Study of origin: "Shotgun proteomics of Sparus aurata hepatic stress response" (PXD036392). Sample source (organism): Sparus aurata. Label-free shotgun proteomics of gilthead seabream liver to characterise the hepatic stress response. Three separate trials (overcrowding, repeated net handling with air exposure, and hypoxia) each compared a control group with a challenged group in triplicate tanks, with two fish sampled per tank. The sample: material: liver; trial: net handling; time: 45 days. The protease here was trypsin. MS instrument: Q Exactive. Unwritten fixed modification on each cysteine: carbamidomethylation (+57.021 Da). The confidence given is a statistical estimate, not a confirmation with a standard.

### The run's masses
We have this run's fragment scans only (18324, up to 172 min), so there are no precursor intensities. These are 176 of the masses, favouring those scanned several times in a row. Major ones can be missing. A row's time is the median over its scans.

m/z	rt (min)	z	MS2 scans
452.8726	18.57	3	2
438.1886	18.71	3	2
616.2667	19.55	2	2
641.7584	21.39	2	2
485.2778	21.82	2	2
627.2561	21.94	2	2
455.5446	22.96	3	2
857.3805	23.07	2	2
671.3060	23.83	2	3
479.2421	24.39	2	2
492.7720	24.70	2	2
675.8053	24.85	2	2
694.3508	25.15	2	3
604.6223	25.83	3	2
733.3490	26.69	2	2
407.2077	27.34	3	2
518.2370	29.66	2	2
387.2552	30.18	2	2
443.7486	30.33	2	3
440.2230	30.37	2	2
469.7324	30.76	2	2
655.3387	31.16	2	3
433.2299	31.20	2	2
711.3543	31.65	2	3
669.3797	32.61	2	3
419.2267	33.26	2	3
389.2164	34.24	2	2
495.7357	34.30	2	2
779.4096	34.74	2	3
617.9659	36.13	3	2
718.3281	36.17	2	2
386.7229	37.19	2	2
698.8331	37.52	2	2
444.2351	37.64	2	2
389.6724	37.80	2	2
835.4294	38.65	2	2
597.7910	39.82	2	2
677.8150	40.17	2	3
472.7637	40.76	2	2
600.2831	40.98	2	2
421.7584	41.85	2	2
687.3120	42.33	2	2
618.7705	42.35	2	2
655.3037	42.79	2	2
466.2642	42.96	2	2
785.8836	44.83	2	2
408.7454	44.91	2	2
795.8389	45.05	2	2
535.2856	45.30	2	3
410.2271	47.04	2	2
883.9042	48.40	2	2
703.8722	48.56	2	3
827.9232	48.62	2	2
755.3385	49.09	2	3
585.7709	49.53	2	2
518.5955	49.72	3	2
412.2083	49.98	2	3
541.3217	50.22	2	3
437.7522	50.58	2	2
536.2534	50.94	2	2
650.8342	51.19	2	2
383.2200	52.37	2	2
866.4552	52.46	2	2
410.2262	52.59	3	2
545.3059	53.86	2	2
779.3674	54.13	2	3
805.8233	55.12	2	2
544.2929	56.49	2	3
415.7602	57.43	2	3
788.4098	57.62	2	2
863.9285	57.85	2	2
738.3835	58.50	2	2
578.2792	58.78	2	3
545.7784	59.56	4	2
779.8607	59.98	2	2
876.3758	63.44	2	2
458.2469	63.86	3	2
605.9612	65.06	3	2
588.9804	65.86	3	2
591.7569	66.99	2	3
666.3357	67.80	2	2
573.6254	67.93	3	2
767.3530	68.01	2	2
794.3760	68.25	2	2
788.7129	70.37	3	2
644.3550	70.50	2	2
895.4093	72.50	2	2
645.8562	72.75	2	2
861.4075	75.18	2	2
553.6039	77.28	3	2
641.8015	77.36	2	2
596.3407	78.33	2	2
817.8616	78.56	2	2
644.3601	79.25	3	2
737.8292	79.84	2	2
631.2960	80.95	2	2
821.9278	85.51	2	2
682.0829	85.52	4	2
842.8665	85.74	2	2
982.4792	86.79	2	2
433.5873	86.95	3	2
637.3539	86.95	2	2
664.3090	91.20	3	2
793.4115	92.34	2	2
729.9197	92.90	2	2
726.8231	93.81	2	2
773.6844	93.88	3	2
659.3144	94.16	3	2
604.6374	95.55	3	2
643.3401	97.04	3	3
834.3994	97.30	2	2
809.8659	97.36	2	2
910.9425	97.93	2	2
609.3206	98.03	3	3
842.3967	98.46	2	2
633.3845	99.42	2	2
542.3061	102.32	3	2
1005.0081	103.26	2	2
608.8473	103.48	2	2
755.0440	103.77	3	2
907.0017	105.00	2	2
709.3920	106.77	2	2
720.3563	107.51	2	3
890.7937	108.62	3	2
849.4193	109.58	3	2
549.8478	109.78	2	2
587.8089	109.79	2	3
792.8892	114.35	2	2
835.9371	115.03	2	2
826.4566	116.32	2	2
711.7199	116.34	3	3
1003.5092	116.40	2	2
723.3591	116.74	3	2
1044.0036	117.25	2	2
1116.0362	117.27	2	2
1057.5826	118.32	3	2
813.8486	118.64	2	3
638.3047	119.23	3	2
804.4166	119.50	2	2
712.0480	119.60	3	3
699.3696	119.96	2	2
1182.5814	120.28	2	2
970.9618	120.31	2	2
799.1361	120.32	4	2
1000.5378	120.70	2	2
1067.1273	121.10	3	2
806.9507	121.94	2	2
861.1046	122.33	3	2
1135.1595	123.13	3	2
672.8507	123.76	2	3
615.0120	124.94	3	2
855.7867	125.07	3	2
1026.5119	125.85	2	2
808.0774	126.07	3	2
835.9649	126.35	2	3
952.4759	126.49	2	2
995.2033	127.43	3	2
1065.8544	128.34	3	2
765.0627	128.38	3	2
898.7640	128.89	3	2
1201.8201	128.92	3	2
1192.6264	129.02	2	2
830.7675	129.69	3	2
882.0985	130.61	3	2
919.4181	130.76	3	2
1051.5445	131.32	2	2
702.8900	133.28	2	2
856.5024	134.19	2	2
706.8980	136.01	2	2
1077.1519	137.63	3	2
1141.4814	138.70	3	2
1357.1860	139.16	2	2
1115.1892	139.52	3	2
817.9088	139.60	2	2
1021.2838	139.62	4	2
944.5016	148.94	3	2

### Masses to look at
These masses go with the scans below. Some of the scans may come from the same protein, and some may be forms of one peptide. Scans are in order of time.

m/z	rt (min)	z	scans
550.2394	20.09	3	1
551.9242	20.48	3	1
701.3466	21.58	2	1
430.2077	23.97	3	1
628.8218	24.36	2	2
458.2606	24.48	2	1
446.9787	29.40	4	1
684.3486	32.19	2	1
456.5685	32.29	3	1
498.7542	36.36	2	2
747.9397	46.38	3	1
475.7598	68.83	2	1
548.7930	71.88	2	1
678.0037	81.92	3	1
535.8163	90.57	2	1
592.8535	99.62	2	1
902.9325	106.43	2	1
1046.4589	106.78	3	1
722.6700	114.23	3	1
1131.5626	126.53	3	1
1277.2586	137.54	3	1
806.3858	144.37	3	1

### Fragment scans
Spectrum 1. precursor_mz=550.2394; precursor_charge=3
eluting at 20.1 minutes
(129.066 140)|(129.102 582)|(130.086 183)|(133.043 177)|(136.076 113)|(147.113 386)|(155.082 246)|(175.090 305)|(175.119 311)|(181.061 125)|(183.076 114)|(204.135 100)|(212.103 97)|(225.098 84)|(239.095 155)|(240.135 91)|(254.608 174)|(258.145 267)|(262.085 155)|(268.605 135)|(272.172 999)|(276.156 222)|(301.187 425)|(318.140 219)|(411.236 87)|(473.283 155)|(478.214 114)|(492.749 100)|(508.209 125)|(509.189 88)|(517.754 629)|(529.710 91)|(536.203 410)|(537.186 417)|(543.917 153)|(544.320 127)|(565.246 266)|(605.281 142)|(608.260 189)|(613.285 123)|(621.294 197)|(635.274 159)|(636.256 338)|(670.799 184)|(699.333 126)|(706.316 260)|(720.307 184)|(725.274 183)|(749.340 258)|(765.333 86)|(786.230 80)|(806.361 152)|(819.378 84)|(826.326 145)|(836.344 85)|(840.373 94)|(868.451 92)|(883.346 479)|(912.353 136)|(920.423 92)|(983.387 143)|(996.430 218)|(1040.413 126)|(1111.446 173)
Rank 1: QAGCHVIGTCSSDEK
Posterior probability: 99%
Protein: 15-oxoprostaglandin 13-reductase (PTGR3, A0A671WLQ8)
What each peak is:
mz,ion
129.102,y1-H2O
130.086,y1-NH3
133.043,Imm-C(cam)
147.113,y1
183.076,b2-NH3
258.145,y2-H2O
268.605,b5-H2O²⁺
276.156,y2
318.140,b6-H2O²⁺
478.214,y4
536.203,b5-H2O
537.186,b5-NH3
565.246,y5
635.274,b6-H2O
636.256,b6-NH3
725.274,y6
749.340,b7-NH3
806.361,b8-NH3
826.326,y7
883.346,y8
996.430,y9

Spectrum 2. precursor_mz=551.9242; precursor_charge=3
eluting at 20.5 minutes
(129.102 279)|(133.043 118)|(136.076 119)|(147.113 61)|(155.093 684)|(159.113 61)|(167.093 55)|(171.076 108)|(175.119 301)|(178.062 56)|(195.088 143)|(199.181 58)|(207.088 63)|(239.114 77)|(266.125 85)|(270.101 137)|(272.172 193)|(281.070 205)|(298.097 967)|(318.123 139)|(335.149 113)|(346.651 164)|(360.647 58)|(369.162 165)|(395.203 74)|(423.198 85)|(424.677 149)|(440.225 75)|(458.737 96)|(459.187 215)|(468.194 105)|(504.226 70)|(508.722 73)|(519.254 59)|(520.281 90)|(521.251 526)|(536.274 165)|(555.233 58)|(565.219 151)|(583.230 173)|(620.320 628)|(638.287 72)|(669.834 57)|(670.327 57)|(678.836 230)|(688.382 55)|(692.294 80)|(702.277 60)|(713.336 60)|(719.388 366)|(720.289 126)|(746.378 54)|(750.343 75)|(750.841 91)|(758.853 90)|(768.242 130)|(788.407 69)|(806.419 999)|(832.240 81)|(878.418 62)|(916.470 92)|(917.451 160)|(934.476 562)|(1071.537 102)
Rank 1: HCPSTHQSVVSVCR
Posterior probability: 99%
Protein: Glycogen debranching enzyme (AGL, A0A671UB96)
What each peak is:
mz,ion
133.043,Imm-C(cam)
175.119,y1
239.114,internal TH
266.125,internal HQ
270.101,a2
298.097,b2
318.123,y2-NH3
335.149,y2
360.647,b6²⁺
395.203,y7-NH3²⁺
423.198,internal PSTH
424.677,b7²⁺
458.737,y8-H2O²⁺
459.187,b8-H2O²⁺
468.194,b8²⁺
504.226,y4-NH3
508.722,b9-H2O²⁺
521.251,y4
536.274,y9²⁺
555.233,a5
565.219,b5-H2O
583.230,b5
620.320,y5
638.287,internal PSTHQS
669.834,y12-H2O²⁺
670.327,y12-NH3²⁺
678.836,y12²⁺
692.294,a6
702.277,b6-H2O
719.388,y6
720.289,b6
750.343,y13-NH3²⁺
750.841,y13-NH3²⁺ isotope
758.853,y13²⁺
788.407,y7-H2O
806.419,y7
916.470,y8-H2O
917.451,y8-NH3
934.476,y8
1071.537,y9

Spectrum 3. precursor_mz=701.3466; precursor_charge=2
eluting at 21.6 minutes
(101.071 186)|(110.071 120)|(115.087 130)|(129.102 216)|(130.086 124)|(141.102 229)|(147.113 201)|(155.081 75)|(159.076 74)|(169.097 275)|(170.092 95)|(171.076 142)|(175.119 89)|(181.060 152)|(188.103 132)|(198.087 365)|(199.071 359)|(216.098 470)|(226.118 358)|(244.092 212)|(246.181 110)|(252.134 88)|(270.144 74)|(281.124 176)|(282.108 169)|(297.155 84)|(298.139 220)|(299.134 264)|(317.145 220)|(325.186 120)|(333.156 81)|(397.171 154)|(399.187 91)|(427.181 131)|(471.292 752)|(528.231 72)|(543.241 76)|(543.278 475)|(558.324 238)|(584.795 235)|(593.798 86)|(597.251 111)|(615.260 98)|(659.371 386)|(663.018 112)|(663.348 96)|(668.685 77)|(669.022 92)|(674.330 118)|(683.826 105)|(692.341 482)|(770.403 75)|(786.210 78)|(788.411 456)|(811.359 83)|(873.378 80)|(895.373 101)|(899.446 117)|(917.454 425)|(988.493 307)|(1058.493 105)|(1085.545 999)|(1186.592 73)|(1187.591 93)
Rank 1: QSTPAEETSPQVK
Posterior probability: 99%
Protein: LIM domain and actin-binding protein 1-like (LOC115584052, A0A671YEX2)
What each peak is:
mz,ion
101.071,a1
129.102,y1-H2O
130.086,y1-NH3
141.102,internal PA-CO
147.113,y1
169.097,internal PA
188.103,a2
198.087,b2-H2O
199.071,b2-NH3
216.098,b2
226.118,internal PQ
246.181,y2
252.134,internal TPA-H2O
270.144,internal TPA
298.139,internal PAE
299.134,b3-H2O
317.145,b3
325.186,internal PQV
397.171,b4-NH3
399.187,internal TPAE
427.181,internal PAEE
471.292,y4
528.231,internal PAEET
543.278,y10²⁺
558.324,y5
584.795,y11-H2O²⁺
593.798,y11²⁺
597.251,b6-NH3
615.260,internal PAEETS
659.371,y6
692.341,prec-H2O²⁺
770.403,y7-H2O
788.411,y7
899.446,y8-H2O
917.454,y8
988.493,y9
1085.545,y10
1186.592,y11
1187.591,y11 isotope

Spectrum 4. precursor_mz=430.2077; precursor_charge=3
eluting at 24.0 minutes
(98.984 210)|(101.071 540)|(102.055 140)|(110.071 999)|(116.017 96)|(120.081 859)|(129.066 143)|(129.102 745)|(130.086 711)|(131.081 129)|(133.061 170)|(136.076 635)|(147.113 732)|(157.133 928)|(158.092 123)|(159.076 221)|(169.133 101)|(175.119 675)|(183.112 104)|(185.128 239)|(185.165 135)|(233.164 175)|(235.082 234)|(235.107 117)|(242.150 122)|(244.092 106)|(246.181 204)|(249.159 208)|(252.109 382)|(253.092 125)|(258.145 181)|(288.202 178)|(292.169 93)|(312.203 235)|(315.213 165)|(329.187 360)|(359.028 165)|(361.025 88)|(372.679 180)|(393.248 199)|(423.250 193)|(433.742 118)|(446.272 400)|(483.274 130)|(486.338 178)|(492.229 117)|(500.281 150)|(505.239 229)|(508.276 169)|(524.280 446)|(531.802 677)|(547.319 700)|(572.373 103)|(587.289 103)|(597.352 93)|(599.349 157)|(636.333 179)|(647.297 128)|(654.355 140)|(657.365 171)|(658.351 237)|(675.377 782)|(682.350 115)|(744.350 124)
Rank 1: LNHQCGADFVK
Posterior probability: 99%
Protein: Phosphoacetylglucosamine mutase (PGM3, A0A671X0C9)
What each peak is:
mz,ion
101.071,Imm-Q
110.071,Imm-H
120.081,Imm-F
129.102,y1-H2O
130.086,y1-NH3
147.113,y1
244.092,internal GAD
246.181,y2
393.248,y3
508.276,y4
636.333,y6

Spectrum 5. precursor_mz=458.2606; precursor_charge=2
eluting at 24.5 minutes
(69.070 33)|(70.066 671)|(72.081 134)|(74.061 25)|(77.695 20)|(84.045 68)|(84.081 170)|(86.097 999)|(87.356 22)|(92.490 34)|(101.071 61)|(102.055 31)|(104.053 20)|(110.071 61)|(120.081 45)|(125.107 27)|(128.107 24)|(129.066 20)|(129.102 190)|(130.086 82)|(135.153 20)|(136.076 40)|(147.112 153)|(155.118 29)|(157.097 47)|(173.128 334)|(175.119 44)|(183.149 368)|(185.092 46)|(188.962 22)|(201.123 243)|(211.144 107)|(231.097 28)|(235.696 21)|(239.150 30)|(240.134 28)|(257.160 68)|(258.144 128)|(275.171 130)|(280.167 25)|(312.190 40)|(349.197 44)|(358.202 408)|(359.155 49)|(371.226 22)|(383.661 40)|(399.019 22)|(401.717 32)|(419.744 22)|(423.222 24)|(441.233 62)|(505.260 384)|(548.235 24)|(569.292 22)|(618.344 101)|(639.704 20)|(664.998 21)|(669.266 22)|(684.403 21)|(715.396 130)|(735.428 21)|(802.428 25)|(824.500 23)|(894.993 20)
Rank 1: ISPITEQK
Posterior probability: 99%
Protein: Glycogen debranching enzyme (AGL, A0A671UB96)
What each peak is:
mz,ion
70.066,Imm-P
74.061,Imm-T
84.045,Imm-E-H2O
84.081,Imm-K-NH3
86.097,Imm-L/I
101.071,Imm-Q
102.055,Imm-E
129.102,y1-H2O
130.086,y1-NH3
147.112,y1
157.097,internal SP-CO
173.128,a2
183.149,internal PI-CO
185.092,internal SP
201.123,b2
211.144,internal PI
231.097,internal TE
257.160,y2-H2O
258.144,y2-NH3
275.171,y2
280.167,b3-H2O
312.190,internal PIT
349.197,y6-H2O²⁺
358.202,y6²⁺
359.155,internal TEQ
401.717,y7²⁺
441.233,internal PITE
505.260,y4
569.292,internal PITEQ
618.344,y5
715.396,y6
802.428,y7

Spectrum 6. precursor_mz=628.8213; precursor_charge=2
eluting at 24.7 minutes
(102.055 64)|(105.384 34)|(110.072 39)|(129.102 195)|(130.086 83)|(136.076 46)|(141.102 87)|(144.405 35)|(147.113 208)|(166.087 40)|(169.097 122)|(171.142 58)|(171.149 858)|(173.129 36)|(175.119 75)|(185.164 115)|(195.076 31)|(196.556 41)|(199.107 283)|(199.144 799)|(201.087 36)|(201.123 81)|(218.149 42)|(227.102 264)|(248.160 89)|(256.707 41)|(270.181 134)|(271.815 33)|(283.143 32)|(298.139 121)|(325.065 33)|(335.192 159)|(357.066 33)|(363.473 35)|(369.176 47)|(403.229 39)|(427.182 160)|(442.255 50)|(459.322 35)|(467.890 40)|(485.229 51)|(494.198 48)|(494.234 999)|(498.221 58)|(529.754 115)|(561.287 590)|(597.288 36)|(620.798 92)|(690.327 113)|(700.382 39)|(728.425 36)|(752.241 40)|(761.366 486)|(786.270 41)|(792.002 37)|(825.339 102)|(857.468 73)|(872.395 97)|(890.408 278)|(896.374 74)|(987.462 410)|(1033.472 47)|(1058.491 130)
Rank 1: VVAPEAEPESTK
Posterior probability: 99%
Protein: Reticulon (rtn4a, A0A671YGD4)
What each peak is:
mz,ion
102.055,Imm-E
129.102,y1-H2O
130.086,y1-NH3
141.102,internal AP-CO
147.113,y1
169.097,internal AP
171.149,a2
199.107,internal PE-CO
199.144,b2
201.087,internal EA
227.102,internal PE
248.160,y2
270.181,b3
298.139,internal APE
335.192,y3
369.176,internal APEA
427.182,internal PEAE
485.229,y9-H2O²⁺
494.234,y9²⁺
529.754,y10²⁺
561.287,y5
690.327,y6
761.366,y7
872.395,y8-H2O
890.408,y8
987.462,y9
1058.491,y10

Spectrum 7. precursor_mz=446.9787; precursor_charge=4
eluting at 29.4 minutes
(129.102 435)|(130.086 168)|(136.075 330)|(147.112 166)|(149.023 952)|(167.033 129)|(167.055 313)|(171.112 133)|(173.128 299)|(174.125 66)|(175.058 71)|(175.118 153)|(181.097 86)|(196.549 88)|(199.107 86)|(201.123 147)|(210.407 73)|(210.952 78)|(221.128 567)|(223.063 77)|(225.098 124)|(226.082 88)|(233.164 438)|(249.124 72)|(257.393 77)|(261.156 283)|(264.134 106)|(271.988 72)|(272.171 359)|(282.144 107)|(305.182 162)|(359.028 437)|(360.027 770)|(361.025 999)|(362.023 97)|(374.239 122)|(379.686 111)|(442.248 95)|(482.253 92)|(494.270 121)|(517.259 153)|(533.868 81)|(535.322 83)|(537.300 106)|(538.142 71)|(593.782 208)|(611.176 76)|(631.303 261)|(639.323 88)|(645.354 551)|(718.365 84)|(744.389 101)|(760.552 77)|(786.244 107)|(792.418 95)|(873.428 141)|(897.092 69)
Rank 1: SLPTTVPESPHTHEPR
Posterior probability: 90%
Protein: La ribonucleoprotein 1B (larp1b, A0A671XEP1)
What each peak is:
mz,ion
173.128,a2
175.118,y1
201.123,b2
272.171,y2
379.686,y6-H2O²⁺
593.782,y10²⁺
639.323,y5
873.428,y7

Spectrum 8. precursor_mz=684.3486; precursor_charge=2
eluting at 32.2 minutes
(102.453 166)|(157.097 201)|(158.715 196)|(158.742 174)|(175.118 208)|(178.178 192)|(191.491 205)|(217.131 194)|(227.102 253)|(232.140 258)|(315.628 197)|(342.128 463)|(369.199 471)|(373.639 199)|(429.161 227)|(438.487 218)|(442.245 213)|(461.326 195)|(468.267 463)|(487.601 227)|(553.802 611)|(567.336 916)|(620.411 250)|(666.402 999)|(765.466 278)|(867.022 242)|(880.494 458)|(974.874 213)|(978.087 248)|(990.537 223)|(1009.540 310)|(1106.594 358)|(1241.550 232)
Rank 1: SSSPEDVVVVHGR
Posterior probability: 99%
Protein: Acetyl-CoA acyltransferase 1 (ACAA1, A0A671VMM4)
What each peak is:
mz,ion
175.118,y1
227.102,internal PE
232.140,y2
342.128,internal PED
369.199,y3
429.161,internal SPED
468.267,y4
553.802,y10²⁺
567.336,y5
666.402,y6
765.466,y7
880.494,y8
1009.540,y9
1106.594,y10

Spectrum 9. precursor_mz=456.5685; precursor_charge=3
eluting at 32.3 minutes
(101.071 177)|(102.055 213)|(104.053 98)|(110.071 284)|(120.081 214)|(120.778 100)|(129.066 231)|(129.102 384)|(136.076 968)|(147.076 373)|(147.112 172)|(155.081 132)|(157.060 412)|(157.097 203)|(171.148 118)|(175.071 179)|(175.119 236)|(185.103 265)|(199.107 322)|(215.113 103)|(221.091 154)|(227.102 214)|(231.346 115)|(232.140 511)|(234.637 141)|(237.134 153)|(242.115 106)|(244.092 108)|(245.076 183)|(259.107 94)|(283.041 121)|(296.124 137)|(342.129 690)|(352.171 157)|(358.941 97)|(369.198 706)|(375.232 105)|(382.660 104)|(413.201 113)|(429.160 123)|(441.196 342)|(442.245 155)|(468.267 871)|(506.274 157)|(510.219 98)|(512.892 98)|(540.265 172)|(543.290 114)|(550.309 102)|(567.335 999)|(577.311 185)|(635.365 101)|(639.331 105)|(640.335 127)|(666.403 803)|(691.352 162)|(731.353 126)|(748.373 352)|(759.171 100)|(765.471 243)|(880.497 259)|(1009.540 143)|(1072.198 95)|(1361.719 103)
Same neutral mass as scan 8, in a different charge state and at about the same time. Recurring here: that scan's y2, y3, y4, y5, y6, y7, y8 and y9.
Rank 1: SSSPEDVVVVHGR
Posterior probability: 99%
Protein: Acetyl-CoA acyltransferase 1 (ACAA1, A0A671VMM4)
What each peak is:
mz,ion
102.055,Imm-E
110.071,Imm-H
147.076,a2
157.060,b2-H2O
175.071,b2
175.119,y1
185.103,y3²⁺
199.107,internal PE-CO
215.113,y2-NH3
227.102,internal PE
232.140,y2
234.637,y4²⁺
237.134,internal VH
244.092,b3-H2O
245.076,internal ED
342.129,internal PED
352.171,y3-NH3
369.198,y3
429.160,internal SPED
441.196,internal PEDV
468.267,y4
540.265,internal PEDVV
550.309,y5-NH3
567.335,y5
639.331,internal PEDVVV
666.403,y6
765.471,y7
880.497,y8
1009.540,y9

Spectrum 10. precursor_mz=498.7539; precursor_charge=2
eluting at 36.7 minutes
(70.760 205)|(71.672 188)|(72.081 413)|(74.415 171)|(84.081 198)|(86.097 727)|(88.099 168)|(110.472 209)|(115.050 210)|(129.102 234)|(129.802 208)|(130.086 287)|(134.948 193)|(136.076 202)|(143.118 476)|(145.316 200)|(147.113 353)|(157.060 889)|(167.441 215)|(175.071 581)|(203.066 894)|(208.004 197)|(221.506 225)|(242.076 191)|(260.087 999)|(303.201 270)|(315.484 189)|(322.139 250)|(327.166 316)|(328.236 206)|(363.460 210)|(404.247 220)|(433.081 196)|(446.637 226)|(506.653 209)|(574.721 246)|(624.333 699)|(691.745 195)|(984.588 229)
Rank 1: SDGLGYTGVK
Posterior probability: 99%
Protein: Lysozyme g (lys, B2RFG5)
What each peak is:
mz,ion
72.081,Imm-V
84.081,Imm-K-NH3
86.097,Imm-L/I
129.102,y1-H2O
130.086,y1-NH3
136.076,Imm-Y
147.113,y1
175.071,a2
203.066,b2
242.076,b3-H2O
260.087,b3
303.201,y3
322.139,internal GYT
404.247,y4
624.333,y6

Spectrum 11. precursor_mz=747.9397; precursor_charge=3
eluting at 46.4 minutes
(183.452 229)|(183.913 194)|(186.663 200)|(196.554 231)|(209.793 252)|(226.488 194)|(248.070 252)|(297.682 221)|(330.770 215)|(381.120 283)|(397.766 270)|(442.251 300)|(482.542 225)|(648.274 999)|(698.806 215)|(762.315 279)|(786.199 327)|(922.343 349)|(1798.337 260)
Rank 1: CGYGTDSGFSCQCNPSCER
Posterior probability: 60%
Protein: Uridylate-specific endoribonuclease (ENDOU, A0A671TIF3), if the peptide is right
What each peak is:
mz,ion
381.120,b3
648.274,y5
762.315,y6
922.343,y7

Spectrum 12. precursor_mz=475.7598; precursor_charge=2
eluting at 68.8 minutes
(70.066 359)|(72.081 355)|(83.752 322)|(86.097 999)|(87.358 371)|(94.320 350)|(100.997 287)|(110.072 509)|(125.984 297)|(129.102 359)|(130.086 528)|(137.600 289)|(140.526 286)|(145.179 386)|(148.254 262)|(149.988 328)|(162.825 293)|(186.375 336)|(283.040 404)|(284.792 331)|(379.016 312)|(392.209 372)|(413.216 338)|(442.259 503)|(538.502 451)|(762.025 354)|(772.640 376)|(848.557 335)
Rank 1: none found

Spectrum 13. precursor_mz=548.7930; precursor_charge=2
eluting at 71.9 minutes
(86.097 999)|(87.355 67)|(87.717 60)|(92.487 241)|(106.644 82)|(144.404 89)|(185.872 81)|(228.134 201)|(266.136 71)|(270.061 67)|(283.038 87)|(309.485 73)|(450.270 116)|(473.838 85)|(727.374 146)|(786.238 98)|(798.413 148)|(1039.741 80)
Rank 1: GGIAAYNFGVK
Posterior probability: 90%
Protein: Lysozyme g (lys, B2RFG5)
What each peak is:
mz,ion
86.097,Imm-L/I
228.134,b3
450.270,y4
727.374,y6
798.413,y7

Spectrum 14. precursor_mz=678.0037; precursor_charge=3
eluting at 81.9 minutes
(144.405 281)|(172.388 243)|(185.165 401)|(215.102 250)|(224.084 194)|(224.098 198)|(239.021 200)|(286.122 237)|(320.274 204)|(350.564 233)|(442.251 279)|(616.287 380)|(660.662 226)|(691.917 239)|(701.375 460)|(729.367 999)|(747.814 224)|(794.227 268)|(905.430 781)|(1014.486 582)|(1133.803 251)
Rank 1: ARDCIIPMGITSENVAER
Posterior probability: 60%
Protein: Acetyl-CoA acyltransferase 1 (ACAA1, A0A671VMM4), if the peptide is right
What each peak is:
mz,ion
286.122,internal PMG
616.287,b5
701.375,a6
729.367,b6
905.430,y8
1014.486,b9

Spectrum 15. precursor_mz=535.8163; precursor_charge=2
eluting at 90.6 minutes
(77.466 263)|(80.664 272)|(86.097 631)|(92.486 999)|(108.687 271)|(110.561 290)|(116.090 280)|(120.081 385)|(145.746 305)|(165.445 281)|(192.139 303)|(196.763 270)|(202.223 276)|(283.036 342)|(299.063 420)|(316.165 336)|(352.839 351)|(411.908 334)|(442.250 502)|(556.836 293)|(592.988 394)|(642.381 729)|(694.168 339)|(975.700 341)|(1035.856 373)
Rank 1: FPALPPLSTK
Posterior probability: 60%
Protein: Glycogen debranching enzyme (AGL, A0A671UB96), if the peptide is right
What each peak is:
mz,ion
86.097,Imm-L/I
120.081,Imm-F
316.165,b3
642.381,y6

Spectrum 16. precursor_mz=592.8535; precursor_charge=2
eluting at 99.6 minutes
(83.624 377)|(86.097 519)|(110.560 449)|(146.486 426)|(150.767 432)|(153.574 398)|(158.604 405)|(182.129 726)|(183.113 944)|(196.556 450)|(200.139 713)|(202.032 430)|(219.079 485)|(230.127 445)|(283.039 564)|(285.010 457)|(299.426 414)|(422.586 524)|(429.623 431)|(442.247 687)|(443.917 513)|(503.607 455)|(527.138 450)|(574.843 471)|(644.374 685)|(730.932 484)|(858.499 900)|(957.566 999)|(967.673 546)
Rank 1: QVVTLLNELR
Posterior probability: 90%
Protein: Acetyl-CoA acyltransferase 1 (ACAA1, A0A671VMM4)
What each peak is:
mz,ion
86.097,Imm-L/I
200.139,a2
644.374,y5
858.499,y7
957.566,y8

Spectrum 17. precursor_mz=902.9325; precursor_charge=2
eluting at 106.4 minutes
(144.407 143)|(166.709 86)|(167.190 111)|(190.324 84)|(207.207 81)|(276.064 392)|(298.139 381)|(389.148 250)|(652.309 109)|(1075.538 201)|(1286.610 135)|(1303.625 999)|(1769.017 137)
Rank 1: DCIIPMGITSENVAER
Posterior probability: 90%
Protein: Acetyl-CoA acyltransferase 1 (ACAA1, A0A671VMM4)
What each peak is:
mz,ion
276.064,b2
389.148,b3
652.309,y12²⁺
1075.538,y10
1286.610,y12-NH3
1303.625,y12

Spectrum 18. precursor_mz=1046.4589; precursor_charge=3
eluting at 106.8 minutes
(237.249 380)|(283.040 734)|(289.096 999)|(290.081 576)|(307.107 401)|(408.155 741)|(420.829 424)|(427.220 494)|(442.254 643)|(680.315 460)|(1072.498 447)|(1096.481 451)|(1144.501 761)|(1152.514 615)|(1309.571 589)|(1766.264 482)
Rank 1: IPDCFEHPGATEYNFHSTSLPSEITQC
Posterior probability: 60%
Protein: Beta-2-glycoprotein 1 (APOH, A0A671UE40), if the peptide is right
What each peak is:
mz,ion
289.096,y2-H2O
290.081,y2-NH3
307.107,y2
408.155,y3
427.220,internal LPSE
680.315,y12²⁺
1152.514,b20²⁺

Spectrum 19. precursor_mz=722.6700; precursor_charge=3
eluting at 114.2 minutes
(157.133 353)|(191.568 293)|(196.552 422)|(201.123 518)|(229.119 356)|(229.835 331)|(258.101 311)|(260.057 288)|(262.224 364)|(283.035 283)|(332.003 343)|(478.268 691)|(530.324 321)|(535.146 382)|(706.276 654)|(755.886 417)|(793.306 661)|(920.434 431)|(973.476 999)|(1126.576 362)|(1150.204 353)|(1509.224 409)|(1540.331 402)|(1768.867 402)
Rank 1: AIAIASDLDDQFISPCGGCR
Posterior probability: 60%
Protein: Cytidine deaminase (CDA, A0A671WMM7), if the peptide is right
What each peak is:
mz,ion
157.133,a2
706.276,y6
793.306,y7

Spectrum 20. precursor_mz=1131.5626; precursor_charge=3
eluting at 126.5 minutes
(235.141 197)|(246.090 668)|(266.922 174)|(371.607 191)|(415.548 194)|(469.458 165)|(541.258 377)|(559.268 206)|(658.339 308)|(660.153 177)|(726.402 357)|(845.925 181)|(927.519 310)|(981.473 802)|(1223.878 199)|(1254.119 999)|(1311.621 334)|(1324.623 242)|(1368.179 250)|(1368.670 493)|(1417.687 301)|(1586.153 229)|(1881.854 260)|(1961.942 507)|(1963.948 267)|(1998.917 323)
Rank 1: ASASELVIDPQALVHDSQTSSQSDLSPGHLFR
Posterior probability: 60%
Protein: Uridylate-specific endoribonuclease (ENDOU, A0A671TIF3), if the peptide is right
What each peak is:
mz,ion
541.258,b6-H2O
559.268,b6
658.339,b7
726.402,y6
1254.119,y23²⁺
1311.621,y24²⁺
1368.179,y25²⁺
1368.670,y25²⁺ isotope
1417.687,y26²⁺
1998.917,y18

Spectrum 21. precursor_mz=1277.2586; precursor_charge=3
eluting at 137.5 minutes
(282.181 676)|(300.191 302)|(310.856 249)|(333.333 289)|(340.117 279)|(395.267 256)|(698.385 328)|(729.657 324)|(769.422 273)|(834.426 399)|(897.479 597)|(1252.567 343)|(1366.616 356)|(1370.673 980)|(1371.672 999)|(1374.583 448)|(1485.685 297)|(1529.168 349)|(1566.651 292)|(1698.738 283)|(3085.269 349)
Rank 1: unknown

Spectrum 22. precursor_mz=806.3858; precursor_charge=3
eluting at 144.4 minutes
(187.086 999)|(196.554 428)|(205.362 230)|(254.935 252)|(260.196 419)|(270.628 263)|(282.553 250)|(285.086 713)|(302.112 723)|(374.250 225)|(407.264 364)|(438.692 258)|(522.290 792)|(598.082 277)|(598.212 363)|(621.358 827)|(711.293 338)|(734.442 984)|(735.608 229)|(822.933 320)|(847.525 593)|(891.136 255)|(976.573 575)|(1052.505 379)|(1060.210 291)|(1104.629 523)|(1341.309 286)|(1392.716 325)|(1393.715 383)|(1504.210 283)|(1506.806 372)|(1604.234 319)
Rank 1: GAWDSEEHLCQGAEILVDFIK
Posterior probability: 90%
Protein: Lysozyme g (lys, B2RFG5)
What each peak is:
mz,ion
260.196,y2
407.264,y3
522.290,y4
621.358,y5
734.442,y6
847.525,y7
976.573,y8
1104.629,y10
1392.716,y12
1393.715,y12 isotope

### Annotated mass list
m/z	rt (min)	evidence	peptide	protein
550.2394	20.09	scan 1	QAGCHVIGTCSSDEK	PTGR3
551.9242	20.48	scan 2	HCPSTHQSVVSVCR	AGL
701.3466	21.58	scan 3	QSTPAEETSPQVK	LIM domain and actin-binding protein 1-like (A0A671YEX2)
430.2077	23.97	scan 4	LNHQCGADFVK	PGM3
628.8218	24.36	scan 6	VVAPEAEPESTK	rtn4a
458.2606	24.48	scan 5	ISPITEQK	AGL
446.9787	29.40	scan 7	SLPTTVPESPHTHEPR	larp1b
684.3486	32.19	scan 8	SSSPEDVVVVHGR	ACAA1
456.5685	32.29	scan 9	SSSPEDVVVVHGR	ACAA1
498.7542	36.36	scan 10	SDGLGYTGVK	lys
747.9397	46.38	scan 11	CGYGTDSGFSCQCNPSCER (uncertain)	ENDOU, if the peptide is right
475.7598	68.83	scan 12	no label	-
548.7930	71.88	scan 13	GGIAAYNFGVK	lys
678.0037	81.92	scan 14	ARDCIIPMGITSENVAER (uncertain)	ACAA1, if the peptide is right
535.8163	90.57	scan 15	FPALPPLSTK (uncertain)	AGL, if the peptide is right
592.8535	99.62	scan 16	QVVTLLNELR	ACAA1
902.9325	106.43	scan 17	DCIIPMGITSENVAER	ACAA1
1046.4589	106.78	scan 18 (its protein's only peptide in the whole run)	IPDCFEHPGATEYNFHSTSLPSEITQC (uncertain)	APOH, if the peptide is right (rests on one peptide)
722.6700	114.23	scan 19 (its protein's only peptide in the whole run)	AIAIASDLDDQFISPCGGCR (uncertain)	CDA, if the peptide is right (rests on one peptide)
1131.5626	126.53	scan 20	ASASELVIDPQALVHDSQTSSQSDLSPGHLFR (uncertain)	ENDOU, if the peptide is right
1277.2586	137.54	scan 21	no label	-
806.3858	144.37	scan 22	GAWDSEEHLCQGAEILVDFIK	lys

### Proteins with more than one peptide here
- Scans 2 and 5: 2 peptides of Glycogen debranching enzyme (AGL, A0A671UB96). These scans cover residues 736-749 and 1071-1078 of its 1536 residues. Scan 15 may belong here too.
- Scans 8, 9, 16 and 17: 3 peptides of Acetyl-CoA acyltransferase 1 (ACAA1, A0A671VMM4). These scans cover residues 30-42, 174-189 and 384-393 of its 422 residues. Scan 14 may belong here too.
- Scans 10, 13 and 22: 3 peptides of Lysozyme g (lys, B2RFG5). These scans cover residues 21-30, 107-127 and 144-154 of its 188 residues.